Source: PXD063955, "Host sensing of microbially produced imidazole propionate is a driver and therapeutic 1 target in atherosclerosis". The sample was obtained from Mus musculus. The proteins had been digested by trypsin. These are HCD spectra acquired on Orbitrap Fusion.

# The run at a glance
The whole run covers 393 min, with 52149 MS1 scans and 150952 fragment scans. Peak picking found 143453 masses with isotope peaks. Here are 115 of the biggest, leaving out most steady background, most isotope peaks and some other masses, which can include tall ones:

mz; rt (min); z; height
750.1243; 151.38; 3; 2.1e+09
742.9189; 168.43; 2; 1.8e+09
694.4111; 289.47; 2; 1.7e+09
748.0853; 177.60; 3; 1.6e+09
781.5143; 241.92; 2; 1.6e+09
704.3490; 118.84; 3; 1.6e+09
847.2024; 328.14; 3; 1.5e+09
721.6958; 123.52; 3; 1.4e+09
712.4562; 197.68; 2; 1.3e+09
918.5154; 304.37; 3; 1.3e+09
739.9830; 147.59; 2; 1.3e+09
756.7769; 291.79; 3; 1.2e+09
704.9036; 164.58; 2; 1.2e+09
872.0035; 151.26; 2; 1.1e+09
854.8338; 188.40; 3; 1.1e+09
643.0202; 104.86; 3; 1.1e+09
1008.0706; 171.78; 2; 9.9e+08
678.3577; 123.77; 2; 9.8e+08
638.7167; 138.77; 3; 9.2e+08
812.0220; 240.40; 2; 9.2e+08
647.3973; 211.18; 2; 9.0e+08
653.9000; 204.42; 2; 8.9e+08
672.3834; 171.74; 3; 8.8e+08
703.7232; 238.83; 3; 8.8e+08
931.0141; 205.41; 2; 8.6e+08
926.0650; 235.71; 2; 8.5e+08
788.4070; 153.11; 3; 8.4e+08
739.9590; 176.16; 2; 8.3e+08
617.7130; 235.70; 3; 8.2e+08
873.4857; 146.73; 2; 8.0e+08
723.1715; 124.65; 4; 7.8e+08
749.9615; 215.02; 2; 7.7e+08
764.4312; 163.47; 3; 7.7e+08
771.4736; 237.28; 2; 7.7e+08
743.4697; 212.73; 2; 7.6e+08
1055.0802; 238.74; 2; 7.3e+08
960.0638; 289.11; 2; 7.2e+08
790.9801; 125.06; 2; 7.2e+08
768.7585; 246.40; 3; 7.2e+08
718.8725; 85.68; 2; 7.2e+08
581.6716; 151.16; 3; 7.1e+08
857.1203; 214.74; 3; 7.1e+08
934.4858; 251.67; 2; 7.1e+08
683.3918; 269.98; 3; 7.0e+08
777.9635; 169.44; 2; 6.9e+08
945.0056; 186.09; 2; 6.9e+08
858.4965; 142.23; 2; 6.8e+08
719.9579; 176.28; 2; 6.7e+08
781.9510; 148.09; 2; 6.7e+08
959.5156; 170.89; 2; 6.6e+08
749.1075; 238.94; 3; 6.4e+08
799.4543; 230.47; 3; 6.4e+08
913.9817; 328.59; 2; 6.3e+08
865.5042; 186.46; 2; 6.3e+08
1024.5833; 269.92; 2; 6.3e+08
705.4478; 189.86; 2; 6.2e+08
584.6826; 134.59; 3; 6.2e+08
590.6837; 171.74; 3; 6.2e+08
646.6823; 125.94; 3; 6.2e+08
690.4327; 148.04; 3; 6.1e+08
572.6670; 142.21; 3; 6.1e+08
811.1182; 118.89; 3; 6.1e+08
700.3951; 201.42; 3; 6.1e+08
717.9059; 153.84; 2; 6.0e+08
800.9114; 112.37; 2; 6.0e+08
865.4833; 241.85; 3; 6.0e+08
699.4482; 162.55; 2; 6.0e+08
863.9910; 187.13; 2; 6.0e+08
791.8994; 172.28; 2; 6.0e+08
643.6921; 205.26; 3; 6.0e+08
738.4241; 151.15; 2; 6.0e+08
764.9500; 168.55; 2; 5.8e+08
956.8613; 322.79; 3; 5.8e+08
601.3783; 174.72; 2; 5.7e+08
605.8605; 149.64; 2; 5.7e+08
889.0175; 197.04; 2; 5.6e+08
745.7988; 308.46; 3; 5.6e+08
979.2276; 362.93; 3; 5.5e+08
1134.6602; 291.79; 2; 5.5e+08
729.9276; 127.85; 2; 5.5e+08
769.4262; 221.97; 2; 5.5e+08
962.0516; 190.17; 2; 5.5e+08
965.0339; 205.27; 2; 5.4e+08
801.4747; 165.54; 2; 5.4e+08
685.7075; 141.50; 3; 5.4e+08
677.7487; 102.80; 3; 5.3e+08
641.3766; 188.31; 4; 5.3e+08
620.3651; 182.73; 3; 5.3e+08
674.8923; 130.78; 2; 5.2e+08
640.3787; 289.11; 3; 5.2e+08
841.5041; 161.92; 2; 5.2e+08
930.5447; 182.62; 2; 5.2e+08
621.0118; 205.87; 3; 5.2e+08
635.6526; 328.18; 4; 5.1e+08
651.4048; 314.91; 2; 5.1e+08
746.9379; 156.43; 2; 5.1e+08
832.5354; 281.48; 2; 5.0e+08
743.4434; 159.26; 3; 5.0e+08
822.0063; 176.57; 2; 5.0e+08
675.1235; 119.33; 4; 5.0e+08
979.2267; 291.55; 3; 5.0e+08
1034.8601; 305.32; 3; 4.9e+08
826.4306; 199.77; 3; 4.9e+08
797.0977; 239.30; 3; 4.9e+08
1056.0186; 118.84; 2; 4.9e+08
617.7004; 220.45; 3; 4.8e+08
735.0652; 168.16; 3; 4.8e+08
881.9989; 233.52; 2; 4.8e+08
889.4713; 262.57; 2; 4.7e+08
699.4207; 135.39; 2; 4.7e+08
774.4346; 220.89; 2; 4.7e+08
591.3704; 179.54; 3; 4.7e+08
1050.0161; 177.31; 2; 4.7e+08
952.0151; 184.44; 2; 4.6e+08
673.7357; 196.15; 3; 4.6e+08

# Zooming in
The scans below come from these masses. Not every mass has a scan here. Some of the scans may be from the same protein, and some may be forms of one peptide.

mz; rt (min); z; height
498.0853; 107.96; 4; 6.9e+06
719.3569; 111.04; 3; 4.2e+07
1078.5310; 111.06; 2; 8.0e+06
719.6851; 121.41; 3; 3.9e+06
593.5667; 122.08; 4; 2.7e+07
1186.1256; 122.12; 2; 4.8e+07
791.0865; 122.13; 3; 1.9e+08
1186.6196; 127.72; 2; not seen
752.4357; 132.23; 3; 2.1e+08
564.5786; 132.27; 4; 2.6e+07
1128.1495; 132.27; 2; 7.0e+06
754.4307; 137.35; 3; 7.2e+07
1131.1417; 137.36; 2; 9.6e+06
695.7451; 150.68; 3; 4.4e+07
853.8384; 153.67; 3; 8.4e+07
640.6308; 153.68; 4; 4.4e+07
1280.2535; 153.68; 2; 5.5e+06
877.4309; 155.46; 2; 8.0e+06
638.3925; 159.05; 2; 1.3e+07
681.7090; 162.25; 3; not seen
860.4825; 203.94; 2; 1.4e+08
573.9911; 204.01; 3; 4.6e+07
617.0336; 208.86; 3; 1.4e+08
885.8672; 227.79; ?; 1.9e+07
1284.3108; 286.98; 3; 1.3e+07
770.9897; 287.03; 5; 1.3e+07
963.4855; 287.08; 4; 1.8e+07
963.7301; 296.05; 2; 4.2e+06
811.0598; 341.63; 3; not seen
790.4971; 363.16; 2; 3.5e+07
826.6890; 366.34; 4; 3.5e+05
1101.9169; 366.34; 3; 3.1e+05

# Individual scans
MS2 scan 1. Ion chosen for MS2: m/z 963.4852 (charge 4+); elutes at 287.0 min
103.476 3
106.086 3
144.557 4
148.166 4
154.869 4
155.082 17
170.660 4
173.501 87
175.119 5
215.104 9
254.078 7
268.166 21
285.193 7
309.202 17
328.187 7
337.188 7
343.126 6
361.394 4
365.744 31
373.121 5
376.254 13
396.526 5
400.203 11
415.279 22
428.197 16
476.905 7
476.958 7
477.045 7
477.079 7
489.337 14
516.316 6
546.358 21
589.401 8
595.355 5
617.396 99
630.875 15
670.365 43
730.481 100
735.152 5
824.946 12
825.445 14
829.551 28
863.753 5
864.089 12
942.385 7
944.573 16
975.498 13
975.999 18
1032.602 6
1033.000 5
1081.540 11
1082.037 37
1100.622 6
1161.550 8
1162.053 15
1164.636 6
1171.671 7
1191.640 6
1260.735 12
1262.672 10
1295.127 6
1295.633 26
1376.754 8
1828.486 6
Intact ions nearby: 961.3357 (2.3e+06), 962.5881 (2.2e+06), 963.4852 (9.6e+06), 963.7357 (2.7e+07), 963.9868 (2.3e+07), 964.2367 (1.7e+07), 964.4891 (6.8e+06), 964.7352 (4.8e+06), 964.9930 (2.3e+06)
Marked peaks: 175.119 [y1 +R]; 670.365 [y6]; 595.355 [y8^2+ +SK(+304.21)]; 1260.735 [y9 +A]; 630.875 [y9^2+]; 824.946 [y12^2+ +SWD]; 975.498 [y14^2+ +WD]; 1033.000 [y15^2+ +D]; 1081.540 [y16^2+ +P]; 1161.550 [y17^2+ +C(+57.02)]; 1295.127 [y20^2+ +PGL]; 863.753 [y20^3+]; 376.254 [b1 +(+304.21)-A]; 489.337 [b2 +L]; 546.358 [b3 +G]; 617.396 [b4 +A]; 730.481 [b5 +L]; 829.551 [b6 +V]; 944.573 [b7 +D]; 1191.640 [b9 +SC(+57.02)]; 1262.672 [b10 +A]; 1171.671 [y8-H2O]; 589.401 [a4]; 155.082 [int(PG)]; 215.104 [int(VD)]; 268.166 [int(PGL)]; 328.187 [int(LVD)]; 373.121 [int(C(+57.02)PD)]; 428.197 [int(PGLC(+57.02))]; 825.445 [y12^2+ 13C]; 864.089 [y20^3+ 13C]; 975.999 [y14^2+ 13C]; 1162.053 [y17^2+ 13C]
Proposed peptide: (+304.21)-ALGALVDSC(+57.02)APGLC(+57.02)PDWDSWDASK(+304.21)PVNNAR
Match probability: 0.99
Next best: nothing close
Source protein: Filamin-A (Flna, Q8BTM8)

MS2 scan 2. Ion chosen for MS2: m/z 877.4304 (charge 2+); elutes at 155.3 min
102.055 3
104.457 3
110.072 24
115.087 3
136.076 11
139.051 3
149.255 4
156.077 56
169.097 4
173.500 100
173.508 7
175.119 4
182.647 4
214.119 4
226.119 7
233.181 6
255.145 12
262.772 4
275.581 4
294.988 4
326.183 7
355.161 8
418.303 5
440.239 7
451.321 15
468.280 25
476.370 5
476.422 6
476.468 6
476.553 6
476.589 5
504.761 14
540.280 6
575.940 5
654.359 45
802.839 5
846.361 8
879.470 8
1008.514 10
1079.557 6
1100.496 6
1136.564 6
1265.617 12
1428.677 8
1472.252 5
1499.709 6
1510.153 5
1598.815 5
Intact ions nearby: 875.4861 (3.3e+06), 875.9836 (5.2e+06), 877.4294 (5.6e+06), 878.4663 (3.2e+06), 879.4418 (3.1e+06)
Marked peaks: 156.077 [y1 +H]; 255.145 [y2 +V]; 326.183 [y3 +A]; 1100.496 [y10]; 468.280 [b1 +(+304.21)-Y]; 654.359 [b2 +W]; 879.470 [b4 +PQ]; 1008.514 [b5 +E]; 1079.557 [b6 +A]; 1136.564 [b7 +G]; 1265.617 [b8 +E]; 1428.677 [b9 +Y]; 1499.709 [b10 +A]; 226.119 [int(PQ)]; 355.161 [int(PQE)]; 102.055 [E immonium]; 110.072 [H immonium]; 136.076 [Y immonium]
Proposed peptide: (+304.21)-YWPQEAGEYAVH
Match probability: 0.99
Next best: nothing close
Source protein: Filamin-A (Flna, Q8BTM8)

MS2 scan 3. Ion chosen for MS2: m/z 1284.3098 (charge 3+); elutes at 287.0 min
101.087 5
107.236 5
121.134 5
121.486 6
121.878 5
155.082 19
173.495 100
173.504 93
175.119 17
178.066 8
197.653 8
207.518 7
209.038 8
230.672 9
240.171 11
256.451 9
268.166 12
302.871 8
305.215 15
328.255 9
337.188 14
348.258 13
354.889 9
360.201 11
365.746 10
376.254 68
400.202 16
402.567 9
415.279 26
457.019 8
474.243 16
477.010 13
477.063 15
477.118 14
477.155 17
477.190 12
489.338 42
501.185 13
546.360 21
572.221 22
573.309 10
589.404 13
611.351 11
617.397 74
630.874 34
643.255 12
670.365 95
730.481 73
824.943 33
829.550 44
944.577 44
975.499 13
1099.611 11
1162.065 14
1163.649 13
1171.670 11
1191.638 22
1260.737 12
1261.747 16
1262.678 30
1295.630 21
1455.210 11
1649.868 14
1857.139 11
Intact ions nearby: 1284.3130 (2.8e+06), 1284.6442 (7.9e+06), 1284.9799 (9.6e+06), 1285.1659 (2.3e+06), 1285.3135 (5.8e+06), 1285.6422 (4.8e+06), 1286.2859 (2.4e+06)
The same neutral mass as scan 1, in a different charge state and at about the same time. Shared peaks include scan 1's b9, b10, y1, y6, y9, y9^2+, y12^2+ and y14^2+.
Marked peaks: 175.119 [y1 +R]; 360.201 [y3 +NA]; 474.243 [y4 +N]; 573.309 [y5 +V]; 670.365 [y6 +P]; 1260.737 [y9 +ASK(+304.21)]; 630.874 [y9^2+]; 824.943 [y12^2+ +SWD]; 975.499 [y14^2+ +WD]; 376.254 [b1 +(+304.21)-A]; 489.338 [b2 +L]; 546.360 [b3 +G]; 617.397 [b4 +A]; 730.481 [b5 +L]; 829.550 [b6 +V]; 944.577 [b7 +D]; 1191.638 [b9 +SC(+57.02)]; 1262.678 [b10 +A]; 348.258 [a1]; 589.404 [a4]; 1163.649 [a9]; 155.082 [int(PG)]; 268.166 [int(PGL)]; 305.215 [whole tag]; 1261.747 [y9 13C]
Proposed peptide: (+304.21)-ALGALVDSC(+57.02)APGLC(+57.02)PDWDSWDASK(+304.21)PVNNAR
Match probability: 0.99
Next best: nothing close
Source protein: Filamin-A (Flna, Q8BTM8)

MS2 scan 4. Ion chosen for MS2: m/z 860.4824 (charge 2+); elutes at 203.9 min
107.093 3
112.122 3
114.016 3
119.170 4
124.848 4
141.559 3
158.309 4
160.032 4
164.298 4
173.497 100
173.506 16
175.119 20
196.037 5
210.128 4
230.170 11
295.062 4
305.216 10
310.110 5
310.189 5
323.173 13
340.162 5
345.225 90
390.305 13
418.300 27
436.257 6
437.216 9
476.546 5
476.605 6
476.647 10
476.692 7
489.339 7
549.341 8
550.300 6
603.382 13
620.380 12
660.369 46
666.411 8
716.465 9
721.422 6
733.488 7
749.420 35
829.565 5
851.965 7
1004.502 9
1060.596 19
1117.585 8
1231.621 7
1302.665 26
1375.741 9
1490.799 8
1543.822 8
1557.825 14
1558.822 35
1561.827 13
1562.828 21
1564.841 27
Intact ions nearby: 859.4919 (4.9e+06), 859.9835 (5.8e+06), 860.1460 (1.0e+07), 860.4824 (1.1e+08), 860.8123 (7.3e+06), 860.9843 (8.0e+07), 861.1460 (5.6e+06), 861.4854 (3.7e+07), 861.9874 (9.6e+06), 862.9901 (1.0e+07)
Marked peaks: 175.119 [y1 +R]; 345.225 [y3 +GL]; 660.369 [y6 +LSD]; 1004.502 [y9 +QTD]; 1117.585 [y10 +L]; 1231.621 [y11 +N]; 1302.665 [y12 +A]; 418.300 [b1 +(+304.21)-I]; 489.339 [b2 +A]; 603.382 [b3 +N]; 716.465 [b4 +L]; 1060.596 [b7 +QTD]; 1375.741 [b10 +LSD]; 390.305 [a1]; 851.965 [parent-NH3^2+]; 305.216 [whole tag]
Proposed peptide: (+304.21)-IANLQTDLSDGLR
Match probability: 0.99
Next best: nothing close
Source protein: Filamin-A (Flna, Q8BTM8)

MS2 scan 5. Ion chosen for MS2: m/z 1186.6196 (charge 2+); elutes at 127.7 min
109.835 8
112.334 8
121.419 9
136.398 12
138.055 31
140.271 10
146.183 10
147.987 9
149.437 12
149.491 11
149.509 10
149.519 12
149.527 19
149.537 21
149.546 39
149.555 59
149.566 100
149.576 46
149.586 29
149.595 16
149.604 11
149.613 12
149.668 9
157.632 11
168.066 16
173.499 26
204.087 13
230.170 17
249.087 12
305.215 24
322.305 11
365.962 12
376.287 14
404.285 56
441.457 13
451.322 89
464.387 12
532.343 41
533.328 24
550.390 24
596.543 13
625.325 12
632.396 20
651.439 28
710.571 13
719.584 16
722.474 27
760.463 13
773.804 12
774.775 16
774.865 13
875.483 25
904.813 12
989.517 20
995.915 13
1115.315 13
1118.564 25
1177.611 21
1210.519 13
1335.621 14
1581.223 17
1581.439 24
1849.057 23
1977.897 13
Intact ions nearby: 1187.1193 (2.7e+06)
Marked peaks: 451.322 [y1 +K(+304.21)]; 550.390 [y2 +V]; 651.439 [y3 +T]; 722.474 [y4 +A]; 404.285 [b1 +(+304.21)-V]; 533.328 [b2 +Q(+0.98)]; 632.396 [b3 +V]; 760.463 [b4 +Q]; 875.483 [b5 +D]; 989.517 [b6 +N]; 1118.564 [b7 +E]; 1335.621 [b9 +GC(+57.02)]; 376.287 [a1]; 1177.611 [parent-H2O^2+]; 305.215 [whole tag]
Proposed peptide: (+304.21)-VQ(+0.98)VQDNEGC(+57.02)SVEATVK(+304.21)
Match probability: 0.90
Next best: nothing close
Source protein: Filamin-A (Flna, Q8BTM8)

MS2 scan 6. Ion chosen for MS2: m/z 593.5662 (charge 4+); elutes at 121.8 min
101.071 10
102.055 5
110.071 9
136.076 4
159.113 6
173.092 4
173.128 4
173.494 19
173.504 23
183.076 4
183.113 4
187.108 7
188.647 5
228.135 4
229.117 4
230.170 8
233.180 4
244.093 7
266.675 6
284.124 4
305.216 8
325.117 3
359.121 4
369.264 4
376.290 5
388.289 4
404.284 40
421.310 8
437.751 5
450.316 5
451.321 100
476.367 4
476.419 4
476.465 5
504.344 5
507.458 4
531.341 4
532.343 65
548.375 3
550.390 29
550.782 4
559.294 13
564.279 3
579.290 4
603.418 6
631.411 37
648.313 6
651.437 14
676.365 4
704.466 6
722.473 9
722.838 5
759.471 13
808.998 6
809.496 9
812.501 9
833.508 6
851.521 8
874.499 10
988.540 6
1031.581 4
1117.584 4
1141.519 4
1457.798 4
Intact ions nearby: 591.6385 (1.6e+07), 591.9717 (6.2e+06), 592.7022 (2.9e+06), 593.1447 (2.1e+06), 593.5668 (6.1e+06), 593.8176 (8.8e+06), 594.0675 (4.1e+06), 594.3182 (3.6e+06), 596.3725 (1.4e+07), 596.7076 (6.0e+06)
Compared with scan 5, this peptide measures about 0.99 Da lighter. The peaks in common include scan 5's b1, y1, y2, y3 and y4. Moved by the same mass: scan 5's b2 to 532.343, b3 to 631.411, b4 to 759.471, b5 to 874.499, b6 to 988.540.
Marked peaks: 451.321 [y1 +K(+304.21)]; 550.390 [y2 +V]; 651.437 [y3 +T]; 722.473 [y4 +A]; 851.521 [y5 +E]; 404.284 [b1 +(+304.21)-V]; 532.343 [b2 +Q]; 631.411 [b3 +V]; 759.471 [b4 +Q]; 874.499 [b5 +D]; 988.540 [b6 +N]; 1117.584 [b7 +E]; 704.466 [y4-H2O]; 833.508 [y5-H2O]; 376.290 [a1]; 504.344 [a2]; 603.418 [a3]; 159.113 [int(SV-CO)]; 173.092 [int(AT)]; 187.108 [int(SV)]; 228.135 [int(QV)]; 229.117 [int(VE)]; 244.093 [int(QD)]; 359.121 [int(DNE)]; 101.071 [Q immonium]; 102.055 [E immonium]; 305.216 [whole tag]
Proposed peptide: (+304.21)-VQVQDNEGC(+57.02)SVEATVK(+304.21)
Match probability: 0.99
Next best: nothing close
Source protein: Filamin-A (Flna, Q8BTM8)

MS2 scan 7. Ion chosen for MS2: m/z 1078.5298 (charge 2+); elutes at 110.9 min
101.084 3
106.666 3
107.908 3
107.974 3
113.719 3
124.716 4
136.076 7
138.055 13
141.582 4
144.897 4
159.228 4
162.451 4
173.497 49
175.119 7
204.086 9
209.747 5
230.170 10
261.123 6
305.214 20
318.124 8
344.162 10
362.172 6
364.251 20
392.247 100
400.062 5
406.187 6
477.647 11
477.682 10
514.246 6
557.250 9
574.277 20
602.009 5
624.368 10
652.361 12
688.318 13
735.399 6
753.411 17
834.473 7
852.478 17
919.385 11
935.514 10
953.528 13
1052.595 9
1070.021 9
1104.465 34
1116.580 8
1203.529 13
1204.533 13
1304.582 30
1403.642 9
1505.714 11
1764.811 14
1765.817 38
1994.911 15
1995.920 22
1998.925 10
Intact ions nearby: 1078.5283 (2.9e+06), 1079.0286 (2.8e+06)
Marked peaks: 175.119 [y1 +R]; 406.187 [y3 +AC(+57.02)]; 574.277 [y5 +PA]; 688.318 [y6 +N]; 919.385 [y8 +AC(+57.02)]; 1104.465 [y10 +GQ]; 1203.529 [y11 +V]; 1304.582 [y12 +T]; 1403.642 [y13 +V]; 1764.811 [y16 +PYT]; 392.247 [b1 +(+304.21)-S]; 652.361 [b3 +PY]; 753.411 [b4 +T]; 852.478 [b5 +V]; 953.528 [b6 +T]; 1052.595 [b7 +V]; 318.124 [y2-NH3]; 557.250 [y5-NH3]; 735.399 [b4-H2O]; 834.473 [b5-H2O]; 935.514 [b6-H2O]; 364.251 [a1]; 624.368 [a3]; 1070.021 [parent-NH3^2+]; 261.123 [int(PY)]; 344.162 [int(PYT-H2O)]; 362.172 [int(PYT)]; 136.076 [Y immonium]; 305.214 [whole tag]; 1204.533 [y11 13C]
Proposed peptide: (+304.21)-SPYTVTVGQAC(+57.02)NPAAC(+57.02)R
Match probability: 0.99
Next best: nothing close
Source protein: Filamin-A (Flna, Q8BTM8)

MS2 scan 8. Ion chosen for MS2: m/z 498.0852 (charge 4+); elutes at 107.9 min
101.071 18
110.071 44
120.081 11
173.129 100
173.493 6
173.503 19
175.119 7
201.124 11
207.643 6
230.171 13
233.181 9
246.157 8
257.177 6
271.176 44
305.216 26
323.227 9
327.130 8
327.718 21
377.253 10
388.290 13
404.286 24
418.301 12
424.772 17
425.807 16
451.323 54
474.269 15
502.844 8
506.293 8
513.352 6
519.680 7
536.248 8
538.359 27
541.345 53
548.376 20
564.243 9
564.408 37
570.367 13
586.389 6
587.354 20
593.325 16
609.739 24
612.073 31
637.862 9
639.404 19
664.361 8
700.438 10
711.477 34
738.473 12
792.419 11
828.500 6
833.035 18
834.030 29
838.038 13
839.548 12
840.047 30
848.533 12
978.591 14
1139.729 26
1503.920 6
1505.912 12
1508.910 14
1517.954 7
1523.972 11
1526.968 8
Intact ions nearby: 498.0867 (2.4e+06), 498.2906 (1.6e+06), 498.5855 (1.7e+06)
Marked peaks: 451.323 [y1 +K(+304.21)]; 548.376 [y2 +P]; 1139.729 [y8]; 570.367 [y8^2+]; 418.301 [b1 +(+304.21)-L]; 425.807 [b2^2+ +K(+304.21)]; 502.844 [b4^2+ +PG]; 538.359 [b5^2+ +A]; 305.216 [whole tag]
Proposed peptide: (+304.21)-LK(+304.21)PGAPLRPK(+304.21)
Match probability: 0.99
Next best: nothing close
Source protein: Filamin-A (Flna, Q8BTM8)

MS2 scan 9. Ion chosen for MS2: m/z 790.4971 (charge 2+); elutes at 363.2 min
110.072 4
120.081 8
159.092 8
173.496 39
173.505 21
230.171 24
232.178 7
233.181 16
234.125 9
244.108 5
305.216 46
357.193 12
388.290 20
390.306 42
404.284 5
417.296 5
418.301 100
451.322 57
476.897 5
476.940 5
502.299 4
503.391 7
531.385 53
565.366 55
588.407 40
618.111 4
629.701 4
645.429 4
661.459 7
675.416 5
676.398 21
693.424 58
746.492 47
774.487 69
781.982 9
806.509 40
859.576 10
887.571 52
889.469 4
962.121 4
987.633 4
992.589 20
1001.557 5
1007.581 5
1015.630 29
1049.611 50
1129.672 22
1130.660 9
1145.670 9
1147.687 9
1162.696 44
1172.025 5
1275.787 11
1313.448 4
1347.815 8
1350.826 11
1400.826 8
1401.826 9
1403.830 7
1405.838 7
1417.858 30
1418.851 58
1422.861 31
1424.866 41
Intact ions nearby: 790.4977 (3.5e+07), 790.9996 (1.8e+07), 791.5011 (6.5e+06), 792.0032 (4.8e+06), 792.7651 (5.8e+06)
Marked peaks: 451.322 [y1 +K(+304.21)]; 565.366 [y2 +N]; 693.424 [y3 +Q]; 806.509 [y4 +I]; 992.589 [y5 +W]; 1049.611 [y6 +G]; 1162.696 [y7 +L]; 418.301 [b1 +(+304.21)-L]; 531.385 [b2 +L]; 588.407 [b3 +G]; 774.487 [b4 +W]; 887.571 [b5 +I]; 1015.630 [b6 +Q]; 1129.672 [b7 +N]; 675.416 [y3-H2O]; 676.398 [y3-NH3]; 1145.670 [y7-NH3]; 390.306 [a1]; 503.391 [a2]; 746.492 [a4]; 859.576 [a5]; 987.633 [a6]; 781.982 [parent-NH3^2+]; 244.108 [int(GW)]; 357.193 [int(LGW)]; 159.092 [W immonium]; 305.216 [whole tag]
Proposed peptide: (+304.21)-LLGWIQNK(+304.21)
Match probability: 0.99
Next best: nothing close
Source protein: Filamin-A (Flna, Q8BTM8) (or a close relative)

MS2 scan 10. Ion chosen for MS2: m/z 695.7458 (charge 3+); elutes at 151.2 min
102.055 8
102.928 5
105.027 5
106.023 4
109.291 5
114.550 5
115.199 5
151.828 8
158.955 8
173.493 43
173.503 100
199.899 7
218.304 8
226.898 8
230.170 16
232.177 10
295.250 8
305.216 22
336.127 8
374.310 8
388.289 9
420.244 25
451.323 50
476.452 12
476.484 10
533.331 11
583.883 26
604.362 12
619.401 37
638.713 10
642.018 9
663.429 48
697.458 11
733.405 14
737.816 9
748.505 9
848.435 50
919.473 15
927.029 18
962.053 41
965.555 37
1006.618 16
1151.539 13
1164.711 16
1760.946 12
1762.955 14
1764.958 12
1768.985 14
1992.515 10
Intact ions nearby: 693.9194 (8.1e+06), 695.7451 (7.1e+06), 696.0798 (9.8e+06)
Marked peaks: 451.323 [y1 +K(+304.21)]; 583.883 [y4^2+ +PWK(+304.21)]; 619.401 [y5^2+ +A]; 420.244 [b1 +(+304.21)-D]; 533.331 [b2 +L]; 604.362 [b3 +A]; 733.405 [b4 +E]; 848.435 [b5 +D]; 919.473 [b6 +A]; 102.055 [E immonium]; 305.216 [whole tag]
Proposed peptide: (+304.21)-DLAEDAPWK(+304.21)K(+304.21)
Match probability: 0.99
Next best: nothing close
Source protein: Filamin-A (Flna, Q8BTM8) (or a close relative)

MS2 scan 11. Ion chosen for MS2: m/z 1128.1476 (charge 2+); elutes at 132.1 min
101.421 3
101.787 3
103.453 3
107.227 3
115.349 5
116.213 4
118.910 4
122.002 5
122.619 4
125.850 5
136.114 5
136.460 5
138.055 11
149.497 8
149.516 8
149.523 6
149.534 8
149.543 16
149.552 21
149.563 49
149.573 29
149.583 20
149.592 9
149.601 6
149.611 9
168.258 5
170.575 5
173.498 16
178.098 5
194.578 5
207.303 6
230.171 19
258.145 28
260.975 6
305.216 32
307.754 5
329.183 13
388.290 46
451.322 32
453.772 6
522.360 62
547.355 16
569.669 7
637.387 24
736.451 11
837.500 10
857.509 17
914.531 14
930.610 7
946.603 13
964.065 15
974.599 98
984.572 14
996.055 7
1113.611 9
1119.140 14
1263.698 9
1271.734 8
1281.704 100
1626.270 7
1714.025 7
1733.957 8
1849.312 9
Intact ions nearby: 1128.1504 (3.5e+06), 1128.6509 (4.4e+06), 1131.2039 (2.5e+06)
Marked peaks: 451.322 [y1 +K(+304.21)]; 522.360 [y2 +A]; 637.387 [y3 +D]; 736.451 [y4 +V]; 837.500 [y5 +T]; 984.572 [y6 +F]; 1113.611 [y7 +E]; 1281.704 [y9 +PA]; 857.509 [y10^2+ +K(+304.21)]; 914.531 [y11^2+ +N]; 964.065 [y12^2+ +V]; 258.145 [b3 +TGV]; 329.183 [b4 +A]; 974.599 [b7 +VNK(+304.21)]; 1271.734 [b10 +PAE]; 1733.957 [b14]; 1263.698 [y9-H2O]; 946.603 [a7]; 1119.140 [parent-H2O^2+]; 547.355 [int(NK(+304.21))]; 305.216 [whole tag]
Proposed peptide: TGVAVNK(+304.21)PAEFTVDAK(+304.21)
Match probability: 0.99
Next best: nothing close
Source protein: Filamin-A (Flna, Q8BTM8)

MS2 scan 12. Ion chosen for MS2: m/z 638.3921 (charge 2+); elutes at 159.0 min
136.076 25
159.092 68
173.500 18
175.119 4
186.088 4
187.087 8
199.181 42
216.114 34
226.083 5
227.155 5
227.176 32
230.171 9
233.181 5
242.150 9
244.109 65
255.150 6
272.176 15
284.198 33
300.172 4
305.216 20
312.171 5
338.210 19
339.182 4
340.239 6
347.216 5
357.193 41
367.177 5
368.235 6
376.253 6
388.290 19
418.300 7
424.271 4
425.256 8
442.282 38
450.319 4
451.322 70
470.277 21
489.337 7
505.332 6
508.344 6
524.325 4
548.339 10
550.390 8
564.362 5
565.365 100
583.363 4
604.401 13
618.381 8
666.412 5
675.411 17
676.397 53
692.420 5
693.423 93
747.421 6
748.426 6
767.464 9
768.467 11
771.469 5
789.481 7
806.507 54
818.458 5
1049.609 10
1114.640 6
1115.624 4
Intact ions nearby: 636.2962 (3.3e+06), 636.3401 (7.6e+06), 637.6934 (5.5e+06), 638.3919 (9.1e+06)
Against scan 9, this peptide measures about 304.21 Da lighter. Recurring here: scan 9's y1, y2, y3, y4 and y6. Moved by the same mass: that scan's b2 to 227.176, b3 to 284.198, b4 to 470.277, b5 to 583.363.
Marked peaks: 451.322 [y1 +K(+304.21)]; 565.365 [y2 +N]; 693.423 [y3 +Q]; 806.507 [y4 +I]; 1049.609 [y6 +GW]; 227.176 [b2 +LL]; 284.198 [b3 +G]; 470.277 [b4 +W]; 583.363 [b5 +I]; 548.339 [y2-NH3]; 675.411 [y3-H2O]; 676.397 [y3-NH3]; 789.481 [y4-NH3]; 199.181 [a2]; 442.282 [a4]; 216.114 [int(GW-CO)]; 242.150 [int(IQ)]; 244.109 [int(GW)]; 272.176 [int(WI-CO)]; 300.172 [int(WI)]; 357.193 [int(LGW)]; 159.092 [W immonium]; 305.216 [whole tag]
Proposed peptide: LLGWIQNK(+304.21)
Match probability: 0.99
Next best: nothing close
Source protein: Filamin-A (Flna, Q8BTM8) (or a close relative)

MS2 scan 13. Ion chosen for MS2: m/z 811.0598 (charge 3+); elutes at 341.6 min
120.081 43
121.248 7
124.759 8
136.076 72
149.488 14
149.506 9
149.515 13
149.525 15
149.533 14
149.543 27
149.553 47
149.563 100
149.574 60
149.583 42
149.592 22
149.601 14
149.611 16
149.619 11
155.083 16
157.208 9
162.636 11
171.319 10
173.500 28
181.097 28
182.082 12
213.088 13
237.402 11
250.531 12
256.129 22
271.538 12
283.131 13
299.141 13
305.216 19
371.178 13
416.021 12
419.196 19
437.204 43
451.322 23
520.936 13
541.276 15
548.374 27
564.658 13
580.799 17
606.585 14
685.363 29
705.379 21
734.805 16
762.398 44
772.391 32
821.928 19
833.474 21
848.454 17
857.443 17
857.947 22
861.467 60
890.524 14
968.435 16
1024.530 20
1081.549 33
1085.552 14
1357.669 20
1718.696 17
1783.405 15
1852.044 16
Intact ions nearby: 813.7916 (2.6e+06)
Marked peaks: 182.082 [y1 +Y]; 283.131 [y2 +T]; 437.204 [y4 +PG]; 705.379 [b4]; 762.398 [b5 +G]; 861.467 [b6 +V]; 1024.530 [b7 +Y]; 1081.549 [b8 +G]; 1357.669 [b10 +FE]; 419.196 [y4-H2O]; 833.474 [a6]; 256.129 [int(PGT)]; 120.081 [F immonium]; 136.076 [Y immonium]; 305.216 [whole tag]
Proposed peptide: (+304.21)-DLGDGVYGFEYYPTIPGTY
Match probability: 0.99
Next best: nothing close
Source protein: Filamin-A (Flna, Q8BTM8)

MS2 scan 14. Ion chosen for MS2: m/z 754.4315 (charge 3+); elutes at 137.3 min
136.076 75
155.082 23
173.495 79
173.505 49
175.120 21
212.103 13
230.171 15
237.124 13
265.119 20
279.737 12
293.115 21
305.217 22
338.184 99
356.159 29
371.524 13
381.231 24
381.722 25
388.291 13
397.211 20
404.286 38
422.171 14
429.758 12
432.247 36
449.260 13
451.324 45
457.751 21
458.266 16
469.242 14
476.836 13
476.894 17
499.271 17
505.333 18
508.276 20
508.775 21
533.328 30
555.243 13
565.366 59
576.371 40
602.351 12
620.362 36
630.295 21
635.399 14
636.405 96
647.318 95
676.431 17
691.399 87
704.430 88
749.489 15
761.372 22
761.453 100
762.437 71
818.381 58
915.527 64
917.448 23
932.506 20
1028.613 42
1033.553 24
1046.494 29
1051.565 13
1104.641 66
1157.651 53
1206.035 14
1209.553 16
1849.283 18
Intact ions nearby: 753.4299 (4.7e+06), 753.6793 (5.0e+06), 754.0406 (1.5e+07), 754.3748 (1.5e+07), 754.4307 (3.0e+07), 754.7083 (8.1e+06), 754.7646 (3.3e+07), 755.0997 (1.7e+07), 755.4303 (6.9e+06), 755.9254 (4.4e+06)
Marked peaks: 451.324 [y1 +K(+304.21)]; 565.366 [y2 +N]; 636.405 [y3 +A]; 749.489 [y4 +I]; 1104.641 [y8]; 404.286 [b1 +(+304.21)-V]; 505.333 [b2 +T]; 576.371 [b3 +A]; 704.430 [b4 +Q]; 761.453 [b5 +G]; 915.527 [b7 +PG]; 1028.613 [b8 +L]; 1157.651 [b9 +E]; 676.431 [a4]; 212.103 [int(GPG)]; 356.159 [int(PSGN)]; 397.211 [int(PGLE)]; 469.242 [int(PSGNI)]; 305.217 [whole tag]
Proposed peptide: (+304.21)-VTAQGPGLEPSGNIANK(+304.21)
Match probability: 0.99
Next best: nothing close
Source protein: Filamin-A (Flna, Q8BTM8)
Likely interfering peptide: (+304.21)-IDSAATSTYEVGNPPDYR [z=3] - 175.120 [y1]; 338.184 [y2]; 533.328 [b2]; 620.362 [b3]; 647.318 [y5]; 691.399 [b4]; 762.437 [b5]; 818.381 [y7]; 917.448 [y8]; 1046.494 [y9]; 1051.565 [b8]; 1209.553 [y10]

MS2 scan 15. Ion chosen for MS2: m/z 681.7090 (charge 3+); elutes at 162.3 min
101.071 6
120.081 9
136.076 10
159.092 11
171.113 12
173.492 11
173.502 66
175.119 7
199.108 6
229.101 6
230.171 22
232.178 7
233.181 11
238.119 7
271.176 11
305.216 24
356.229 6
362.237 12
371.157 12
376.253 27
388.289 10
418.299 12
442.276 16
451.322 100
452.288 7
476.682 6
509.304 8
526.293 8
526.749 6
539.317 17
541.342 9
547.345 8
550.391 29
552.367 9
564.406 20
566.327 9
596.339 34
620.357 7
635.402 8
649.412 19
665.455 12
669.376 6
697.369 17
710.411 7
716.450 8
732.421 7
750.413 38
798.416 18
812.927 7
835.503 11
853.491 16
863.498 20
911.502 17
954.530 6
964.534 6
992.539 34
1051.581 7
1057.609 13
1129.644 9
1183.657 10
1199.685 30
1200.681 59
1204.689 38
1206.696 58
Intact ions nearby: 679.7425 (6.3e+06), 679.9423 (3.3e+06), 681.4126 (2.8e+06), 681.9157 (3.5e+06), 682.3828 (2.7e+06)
Marked peaks: 451.322 [y1 +K(+304.21)]; 550.391 [y2 +V]; 954.530 [y6]; 1051.581 [y7 +P]; 526.293 [y7^2+]; 376.253 [b1 +(+304.21)-A]; 539.317 [b2 +Y]; 596.339 [b3 +G]; 750.413 [b5 +PG]; 863.498 [b6 +I]; 992.539 [b7 +E]; 835.503 [a6]; 371.157 [int(PTGN(+0.98))]; 136.076 [Y immonium]; 305.216 [whole tag]
Proposed peptide: (+304.21)-AYGPGIEPTGN(+0.98)MVK(+304.21)
Match probability: 0.90
Next best: nothing close
Source protein: Filamin-A (Flna, Q8BTM8)

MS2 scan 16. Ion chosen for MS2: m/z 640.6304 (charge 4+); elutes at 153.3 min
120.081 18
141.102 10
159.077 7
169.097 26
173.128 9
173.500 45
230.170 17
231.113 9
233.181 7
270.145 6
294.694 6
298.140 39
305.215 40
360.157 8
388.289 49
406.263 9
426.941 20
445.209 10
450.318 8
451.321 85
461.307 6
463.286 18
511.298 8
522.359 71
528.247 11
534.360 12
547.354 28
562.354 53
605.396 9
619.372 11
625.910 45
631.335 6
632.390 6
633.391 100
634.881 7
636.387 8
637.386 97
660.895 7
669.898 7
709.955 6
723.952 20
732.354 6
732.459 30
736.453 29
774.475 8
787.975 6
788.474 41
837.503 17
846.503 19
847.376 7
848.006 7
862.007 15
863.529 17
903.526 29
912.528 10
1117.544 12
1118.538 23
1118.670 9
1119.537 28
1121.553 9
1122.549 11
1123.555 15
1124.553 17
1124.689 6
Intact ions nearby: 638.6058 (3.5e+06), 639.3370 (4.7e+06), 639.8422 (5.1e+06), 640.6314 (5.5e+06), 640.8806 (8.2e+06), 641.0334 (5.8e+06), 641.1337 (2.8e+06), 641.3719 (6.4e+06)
Compared with scan 11, the neutral mass is about 304.21 Da heavier. The peaks in common include scan 11's y1, y2, y3, y4 and y5. Moved by the same mass: scan 11's b3 to 562.354, b4 to 633.391.
Marked peaks: 451.321 [y1 +K(+304.21)]; 522.359 [y2 +A]; 637.386 [y3 +D]; 736.453 [y4 +V]; 837.503 [y5 +T]; 406.263 [b1 +(+304.21)-T]; 463.286 [b2 +G]; 562.354 [b3 +V]; 633.391 [b4 +A]; 732.459 [b5 +V]; 846.503 [b6 +N]; 723.952 [b9^2+ +K(+304.21)PA]; 788.474 [b10^2+ +E]; 862.007 [b11^2+ +F]; 912.528 [b12^2+ +T]; 619.372 [y3-H2O]; 903.526 [b12-H2O^2+]; 534.360 [a3]; 605.396 [a4]; 141.102 [int(PA-CO)]; 169.097 [int(PA)]; 298.140 [int(PAE)]; 445.209 [int(PAEF)]; 547.354 [int(NK(+304.21))]; 120.081 [F immonium]; 305.215 [whole tag]
Proposed peptide: (+304.21)-TGVAVNK(+304.21)PAEFTVDAK(+304.21)
Match probability: 0.99
Next best: nothing close
Source protein: Filamin-A (Flna, Q8BTM8)

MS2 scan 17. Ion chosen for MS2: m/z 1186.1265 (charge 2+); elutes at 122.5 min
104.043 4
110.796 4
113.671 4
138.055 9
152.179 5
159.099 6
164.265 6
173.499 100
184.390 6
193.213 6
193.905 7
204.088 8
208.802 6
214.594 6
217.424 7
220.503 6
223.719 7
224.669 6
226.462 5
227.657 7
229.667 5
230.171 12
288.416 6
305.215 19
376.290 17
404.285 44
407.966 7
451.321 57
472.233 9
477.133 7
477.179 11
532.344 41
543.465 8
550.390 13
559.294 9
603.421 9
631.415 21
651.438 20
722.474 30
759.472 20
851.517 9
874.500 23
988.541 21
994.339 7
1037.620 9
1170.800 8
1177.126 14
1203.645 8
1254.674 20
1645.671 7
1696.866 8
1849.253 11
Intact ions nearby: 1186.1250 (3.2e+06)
The same neutral mass as scan 6, in a different charge state. The peaks in common include scan 6's b4, b5, b6, y1, y2, y3, y4 and y5.
Marked peaks: 451.321 [y1 +K(+304.21)]; 550.390 [y2 +V]; 651.438 [y3 +T]; 722.474 [y4 +A]; 851.517 [y5 +E]; 1037.620 [y7 +SV]; 1254.674 [y9 +GC(+57.02)]; 404.285 [b1 +(+304.21)-V]; 532.344 [b2 +Q]; 631.415 [b3 +V]; 759.472 [b4 +Q]; 874.500 [b5 +D]; 988.541 [b6 +N]; 376.290 [a1]; 603.421 [a3]; 1177.126 [parent-H2O^2+]; 305.215 [whole tag]
Proposed peptide: (+304.21)-VQVQDNEGC(+57.02)SVEATVK(+304.21)
Match probability: 0.99
Next best: nothing close
Source protein: Filamin-A (Flna, Q8BTM8)

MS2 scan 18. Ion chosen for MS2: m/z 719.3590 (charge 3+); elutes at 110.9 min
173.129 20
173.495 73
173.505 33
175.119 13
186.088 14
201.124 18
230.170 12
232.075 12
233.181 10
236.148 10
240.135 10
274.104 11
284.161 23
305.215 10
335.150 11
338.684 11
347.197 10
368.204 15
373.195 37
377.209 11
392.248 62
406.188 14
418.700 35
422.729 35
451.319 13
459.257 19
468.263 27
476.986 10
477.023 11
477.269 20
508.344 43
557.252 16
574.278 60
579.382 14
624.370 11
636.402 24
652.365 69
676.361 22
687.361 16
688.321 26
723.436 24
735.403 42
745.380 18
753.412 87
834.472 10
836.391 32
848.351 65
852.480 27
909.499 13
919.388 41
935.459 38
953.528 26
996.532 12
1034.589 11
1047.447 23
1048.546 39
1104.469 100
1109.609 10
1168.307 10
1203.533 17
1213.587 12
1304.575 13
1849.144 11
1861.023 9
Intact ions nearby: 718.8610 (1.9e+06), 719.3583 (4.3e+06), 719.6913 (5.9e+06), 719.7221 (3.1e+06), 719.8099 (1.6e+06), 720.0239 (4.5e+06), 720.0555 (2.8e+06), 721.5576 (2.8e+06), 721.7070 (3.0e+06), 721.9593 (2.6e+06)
Same neutral mass as scan 7, in a different charge state and at about the same time. Shared peaks include that scan's y1, y3, y5, y6, y8, y10, y11 and y12.
Marked peaks: 175.119 [y1 +R]; 335.150 [y2 +C(+57.02)]; 406.188 [y3 +A]; 574.278 [y5 +PA]; 688.321 [y6 +N]; 848.351 [y7 +C(+57.02)]; 919.388 [y8 +A]; 1047.447 [y9 +Q]; 1104.469 [y10 +G]; 1203.533 [y11 +V]; 1304.575 [y12 +T]; 392.248 [b1 +(+304.21)-S]; 652.365 [b3 +PY]; 753.412 [b4 +T]; 852.480 [b5 +V]; 953.528 [b6 +T]; 1109.609 [b8 +VG]; 557.252 [y5-NH3]; 735.403 [b4-H2O]; 834.472 [b5-H2O]; 1034.589 [b7-H2O]; 624.370 [a3]; 173.129 [int(TV-CO)]; 186.088 [int(GQ)]; 201.124 [int(TV)]; 232.075 [int(AC(+57.02))]; 240.135 [int(PAA)]; 305.215 [whole tag]
Proposed peptide: (+304.21)-SPYTVTVGQAC(+57.02)NPAAC(+57.02)R
Match probability: 0.99
Next best: nothing close
Source protein: Filamin-A (Flna, Q8BTM8)
Likely interfering peptide: (+304.21)-ENQC(+57.02)VIISGESGAGK(+304.21) [z=3] - 451.319 [y1]; 508.344 [y2]; 579.382 [y3]; 636.402 [y4]; 676.361 [b3]; 723.436 [y5]; 836.391 [b4]; 909.499 [y7]; 935.459 [b5]; 996.532 [y8]; 1048.546 [b6]

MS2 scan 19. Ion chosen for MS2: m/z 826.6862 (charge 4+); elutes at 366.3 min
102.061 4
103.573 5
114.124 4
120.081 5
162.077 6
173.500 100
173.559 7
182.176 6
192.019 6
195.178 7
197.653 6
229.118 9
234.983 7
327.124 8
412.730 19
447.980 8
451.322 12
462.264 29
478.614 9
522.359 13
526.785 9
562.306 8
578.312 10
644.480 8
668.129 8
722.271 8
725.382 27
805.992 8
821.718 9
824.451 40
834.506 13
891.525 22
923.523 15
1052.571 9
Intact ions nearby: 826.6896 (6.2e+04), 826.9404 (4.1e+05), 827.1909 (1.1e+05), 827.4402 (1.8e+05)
Marked peaks: 451.322 [y1 +K(+304.21)]; 522.359 [y2 +A]; 834.506 [y5 +PSQ]; 891.525 [y6 +G]; 578.312 [b3 +(+304.21)-SAD]; 725.382 [b4 +F]; 824.451 [b5 +V]; 923.523 [b6 +V]; 1052.571 [b7 +E]; 120.081 [F immonium]
Proposed peptide: (+304.21)-SADFVVEAIGDDVGTLGFSVEGPSQAK(+304.21)
Match probability: 0.90
Next best: nothing close
Source protein: Filamin-A (Flna, Q8BTM8)

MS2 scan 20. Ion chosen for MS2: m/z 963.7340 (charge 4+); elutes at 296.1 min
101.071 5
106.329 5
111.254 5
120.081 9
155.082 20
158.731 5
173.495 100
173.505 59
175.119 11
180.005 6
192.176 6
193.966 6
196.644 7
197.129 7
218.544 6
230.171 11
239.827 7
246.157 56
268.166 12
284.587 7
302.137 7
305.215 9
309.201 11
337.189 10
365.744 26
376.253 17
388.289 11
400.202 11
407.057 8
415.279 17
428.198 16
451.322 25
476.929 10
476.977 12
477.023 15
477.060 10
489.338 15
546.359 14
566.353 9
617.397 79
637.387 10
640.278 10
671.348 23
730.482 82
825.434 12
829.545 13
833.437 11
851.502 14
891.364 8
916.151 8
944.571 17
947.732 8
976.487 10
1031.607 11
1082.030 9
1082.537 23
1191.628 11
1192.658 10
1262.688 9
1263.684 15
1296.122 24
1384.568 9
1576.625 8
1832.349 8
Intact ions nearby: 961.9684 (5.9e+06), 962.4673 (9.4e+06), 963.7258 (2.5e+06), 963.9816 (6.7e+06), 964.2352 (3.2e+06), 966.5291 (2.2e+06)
Relative to scan 1, this peptide measures about 1.00 Da heavier. Recurring here: that scan's b3, b4, b5, b6, b7, b9, b10 and y1. Shifted by that mass, divided by the ion's charge: that scan's y6 to 671.348, y12^2+ to 825.434, y16^2+ to 1082.030.
Marked peaks: 175.119 [y1 +R]; 246.157 [y2 +A]; 671.348 [y6]; 825.434 [y12^2+]; 1082.030 [y16^2+]; 376.253 [b1 +(+304.21)-A]; 489.338 [b2 +L]; 546.359 [b3 +G]; 617.397 [b4 +A]; 730.482 [b5 +L]; 829.545 [b6 +V]; 944.571 [b7 +D]; 1031.607 [b8 +S]; 1191.628 [b9 +C(+57.02)]; 1262.688 [b10 +A]; 268.166 [int(PGL)]; 302.137 [int(VDS)]; 428.198 [int(PGLC(+57.02))]; 640.278 [int(PGLC(+57.02)PD)]; 305.215 [whole tag]; 1082.537 [y16^2+ 13C]
Proposed peptide: (+304.21)-ALGALVDSC(+57.02)APGLC(+57.02)PDWDSWDASK(+304.21)PVNN(+0.98)AR
Match probability: 0.95
Next best: nothing close
Source protein: Filamin-A (Flna, Q8BTM8)

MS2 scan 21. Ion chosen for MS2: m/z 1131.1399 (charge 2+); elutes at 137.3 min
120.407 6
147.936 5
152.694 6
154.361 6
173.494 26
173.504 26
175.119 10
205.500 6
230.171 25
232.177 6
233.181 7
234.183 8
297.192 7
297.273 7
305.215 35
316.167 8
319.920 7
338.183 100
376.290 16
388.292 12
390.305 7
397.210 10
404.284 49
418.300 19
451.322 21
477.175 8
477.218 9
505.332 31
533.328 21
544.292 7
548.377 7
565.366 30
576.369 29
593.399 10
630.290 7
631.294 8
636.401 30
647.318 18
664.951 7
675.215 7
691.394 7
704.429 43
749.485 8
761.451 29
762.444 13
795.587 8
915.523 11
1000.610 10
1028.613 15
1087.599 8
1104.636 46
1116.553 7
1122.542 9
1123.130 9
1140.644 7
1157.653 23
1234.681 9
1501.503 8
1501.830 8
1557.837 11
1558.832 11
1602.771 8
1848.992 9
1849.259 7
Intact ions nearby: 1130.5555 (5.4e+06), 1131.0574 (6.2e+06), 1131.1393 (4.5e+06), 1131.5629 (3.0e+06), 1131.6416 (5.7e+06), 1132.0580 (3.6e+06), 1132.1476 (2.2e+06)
Same neutral mass as scan 14, in a different charge state and at about the same time. Shared peaks include that scan's b7, b8, b9, y1, y2, y3, y4 and y8.
Marked peaks: 451.322 [y1 +K(+304.21)]; 565.366 [y2 +N]; 636.401 [y3 +A]; 749.485 [y4 +I]; 1104.636 [y8]; 404.284 [b1 +(+304.21)-V]; 505.332 [b2 +T]; 576.369 [b3 +A]; 704.429 [b4 +Q]; 761.451 [b5 +G]; 915.523 [b7 +PG]; 1028.613 [b8 +L]; 1157.653 [b9 +E]; 376.290 [a1]; 548.377 [a3]; 1000.610 [a8]; 397.210 [int(PGLE)]; 305.215 [whole tag]
Proposed peptide: (+304.21)-VTAQGPGLEPSGNIANK(+304.21)
Match probability: 0.99
Next best: nothing close
Source protein: Filamin-A (Flna, Q8BTM8)

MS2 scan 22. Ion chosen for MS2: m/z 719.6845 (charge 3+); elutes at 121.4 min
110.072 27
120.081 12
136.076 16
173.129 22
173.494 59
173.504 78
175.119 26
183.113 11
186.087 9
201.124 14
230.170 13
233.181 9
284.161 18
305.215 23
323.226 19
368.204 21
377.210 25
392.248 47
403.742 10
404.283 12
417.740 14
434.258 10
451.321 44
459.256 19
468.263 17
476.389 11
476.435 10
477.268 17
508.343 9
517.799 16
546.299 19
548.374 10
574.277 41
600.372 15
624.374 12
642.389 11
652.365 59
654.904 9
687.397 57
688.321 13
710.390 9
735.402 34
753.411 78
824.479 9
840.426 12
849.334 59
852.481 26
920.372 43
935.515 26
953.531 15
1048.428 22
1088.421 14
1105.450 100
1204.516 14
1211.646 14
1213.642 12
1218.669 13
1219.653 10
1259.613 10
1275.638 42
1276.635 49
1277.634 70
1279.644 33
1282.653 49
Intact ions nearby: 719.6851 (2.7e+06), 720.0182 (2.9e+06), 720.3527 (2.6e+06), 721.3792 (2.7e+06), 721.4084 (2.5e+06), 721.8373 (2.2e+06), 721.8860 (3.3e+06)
Against scan 18, the neutral mass is about 0.98 Da heavier. Recurring here: that scan's b1, b3, b4, b5, b6, y1 and y5. Moved by the same mass: that scan's y7 to 849.334, y8 to 920.372, y9 to 1048.428, y10 to 1105.450, y11 to 1204.516.
Marked peaks: 175.119 [y1 +R]; 574.277 [y5]; 849.334 [y7 +C(+57.02)N(+0.98)]; 920.372 [y8 +A]; 1048.428 [y9 +Q]; 1105.450 [y10 +G]; 1204.516 [y11 +V]; 392.248 [b1 +(+304.21)-S]; 652.365 [b3 +PY]; 753.411 [b4 +T]; 852.481 [b5 +V]; 953.531 [b6 +T]; 1088.421 [y10-NH3]; 735.402 [b4-H2O]; 935.515 [b6-H2O]; 1219.653 [b9-H2O]; 624.374 [a3]; 824.479 [a5]; 136.076 [Y immonium]; 305.215 [whole tag]
Proposed peptide: (+304.21)-SPYTVTVGQAC(+57.02)N(+0.98)PAAC(+57.02)R
Match probability: 0.98
Next best: nothing close
Source protein: Filamin-A (Flna, Q8BTM8)

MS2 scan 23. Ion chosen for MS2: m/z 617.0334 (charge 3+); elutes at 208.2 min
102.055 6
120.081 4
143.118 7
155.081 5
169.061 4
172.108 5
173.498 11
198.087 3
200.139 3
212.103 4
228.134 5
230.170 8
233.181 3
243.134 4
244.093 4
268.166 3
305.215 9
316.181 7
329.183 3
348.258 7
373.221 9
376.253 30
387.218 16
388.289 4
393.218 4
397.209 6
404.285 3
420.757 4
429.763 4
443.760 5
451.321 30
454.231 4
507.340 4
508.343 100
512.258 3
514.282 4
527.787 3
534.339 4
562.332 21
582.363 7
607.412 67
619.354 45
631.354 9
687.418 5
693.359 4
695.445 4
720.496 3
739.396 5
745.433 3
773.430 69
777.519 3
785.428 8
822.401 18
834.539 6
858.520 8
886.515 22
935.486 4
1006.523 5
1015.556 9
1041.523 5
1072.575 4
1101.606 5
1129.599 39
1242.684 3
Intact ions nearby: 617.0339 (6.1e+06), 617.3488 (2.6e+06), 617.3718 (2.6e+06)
Marked peaks: 451.321 [y1 +K(+304.21)]; 508.343 [y2 +G]; 607.412 [y3 +V]; 720.496 [y4 +I]; 777.519 [y5 +G]; 834.539 [y6 +G]; 376.253 [b1 +(+304.21)-A]; 562.332 [b2 +W]; 619.354 [b3 +G]; 773.430 [b5 +PG]; 886.515 [b6 +L]; 1015.556 [b7 +E]; 1072.575 [b8 +G]; 1129.599 [b9 +G]; 1242.684 [b10 +I]; 348.258 [a1]; 534.339 [a2]; 745.433 [a5]; 858.520 [a6]; 1101.606 [a9]; 155.081 [int(GP)]; 212.103 [int(GPG)]; 228.134 [int(GGI)]; 243.134 [int(LE)]; 244.093 [int(EGG)]; 268.166 [int(PGL)]; 397.209 [int(PGLE)]; 454.231 [int(PGLEG)]; 102.055 [E immonium]; 305.215 [whole tag]
Proposed peptide: (+304.21)-AWGPGLEGGIVGK(+304.21)
Match probability: 0.99
Next best: nothing close
Source protein: Filamin-A (Flna, Q8BTM8)

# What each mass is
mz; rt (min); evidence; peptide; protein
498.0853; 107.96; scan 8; (+304.21)-LK(+304.21)PGAPLRPK(+304.21); Flna
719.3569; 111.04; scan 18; (+304.21)-SPYTVTVGQAC(+57.02)NPAAC(+57.02)R; Flna
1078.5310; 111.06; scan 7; (+304.21)-SPYTVTVGQAC(+57.02)NPAAC(+57.02)R; Flna
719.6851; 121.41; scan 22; (+304.21)-SPYTVTVGQAC(+57.02)N(+0.98)PAAC(+57.02)R; Flna
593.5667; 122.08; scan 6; (+304.21)-VQVQDNEGC(+57.02)SVEATVK(+304.21); Flna
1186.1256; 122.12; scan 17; (+304.21)-VQVQDNEGC(+57.02)SVEATVK(+304.21); Flna
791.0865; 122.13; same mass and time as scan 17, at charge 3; (+304.21)-VQVQDNEGC(+57.02)SVEATVK(+304.21); Flna
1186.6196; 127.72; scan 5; (+304.21)-VQ(+0.98)VQDNEGC(+57.02)SVEATVK(+304.21); Flna
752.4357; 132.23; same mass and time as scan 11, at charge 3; TGVAVNK(+304.21)PAEFTVDAK(+304.21); Flna
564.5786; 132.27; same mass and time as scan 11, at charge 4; TGVAVNK(+304.21)PAEFTVDAK(+304.21); Flna
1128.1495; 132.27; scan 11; TGVAVNK(+304.21)PAEFTVDAK(+304.21); Flna
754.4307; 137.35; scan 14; (+304.21)-VTAQGPGLEPSGNIANK(+304.21); Flna
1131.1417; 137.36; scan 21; (+304.21)-VTAQGPGLEPSGNIANK(+304.21); Flna
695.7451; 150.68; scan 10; (+304.21)-DLAEDAPWK(+304.21)K(+304.21); Flna (or a close relative)
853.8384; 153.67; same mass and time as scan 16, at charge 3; (+304.21)-TGVAVNK(+304.21)PAEFTVDAK(+304.21); Flna
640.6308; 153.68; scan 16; (+304.21)-TGVAVNK(+304.21)PAEFTVDAK(+304.21); Flna
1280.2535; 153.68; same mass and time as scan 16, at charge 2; (+304.21)-TGVAVNK(+304.21)PAEFTVDAK(+304.21); Flna
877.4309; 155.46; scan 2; (+304.21)-YWPQEAGEYAVH; Flna
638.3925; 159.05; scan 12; LLGWIQNK(+304.21); Flna (or a close relative)
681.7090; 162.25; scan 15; (+304.21)-AYGPGIEPTGN(+0.98)MVK(+304.21); Flna
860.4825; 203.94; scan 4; (+304.21)-IANLQTDLSDGLR; Flna
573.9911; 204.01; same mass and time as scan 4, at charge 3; (+304.21)-IANLQTDLSDGLR; Flna
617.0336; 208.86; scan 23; (+304.21)-AWGPGLEGGIVGK(+304.21); Flna
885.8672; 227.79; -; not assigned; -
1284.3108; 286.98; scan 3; (+304.21)-ALGALVDSC(+57.02)APGLC(+57.02)PDWDSWDASK(+304.21)PVNNAR; Flna
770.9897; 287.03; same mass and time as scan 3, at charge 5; (+304.21)-ALGALVDSC(+57.02)APGLC(+57.02)PDWDSWDASK(+304.21)PVNNAR; Flna
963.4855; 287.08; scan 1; (+304.21)-ALGALVDSC(+57.02)APGLC(+57.02)PDWDSWDASK(+304.21)PVNNAR; Flna
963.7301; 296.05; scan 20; (+304.21)-ALGALVDSC(+57.02)APGLC(+57.02)PDWDSWDASK(+304.21)PVNN(+0.98)AR; Flna
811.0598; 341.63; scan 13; (+304.21)-DLGDGVYGFEYYPTIPGTY; Flna
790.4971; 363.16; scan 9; (+304.21)-LLGWIQNK(+304.21); Flna (or a close relative)
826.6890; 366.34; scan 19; (+304.21)-SADFVVEAIGDDVGTLGFSVEGPSQAK(+304.21); Flna
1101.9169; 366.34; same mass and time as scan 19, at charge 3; (+304.21)-SADFVVEAIGDDVGTLGFSVEGPSQAK(+304.21); Flna

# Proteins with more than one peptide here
- Scans 1, 2, 3, 4, 5, 6, 7, 8, 9, 10, 11, 12, 13, 14, 15, 16, 17, 18, 19, 20, 21, 22 and 23: 14 peptides of Filamin-A (Flna, Q8BTM8). These scans cover residues 34-43, 64-76, 172-179, 197-226, 269-278, 286-299, 384-400, 468-484, 532-550, 581-620, 635-646, 685-700 and 709-724 of its 2647 residues. 2 of the peptides could also come from a close relative.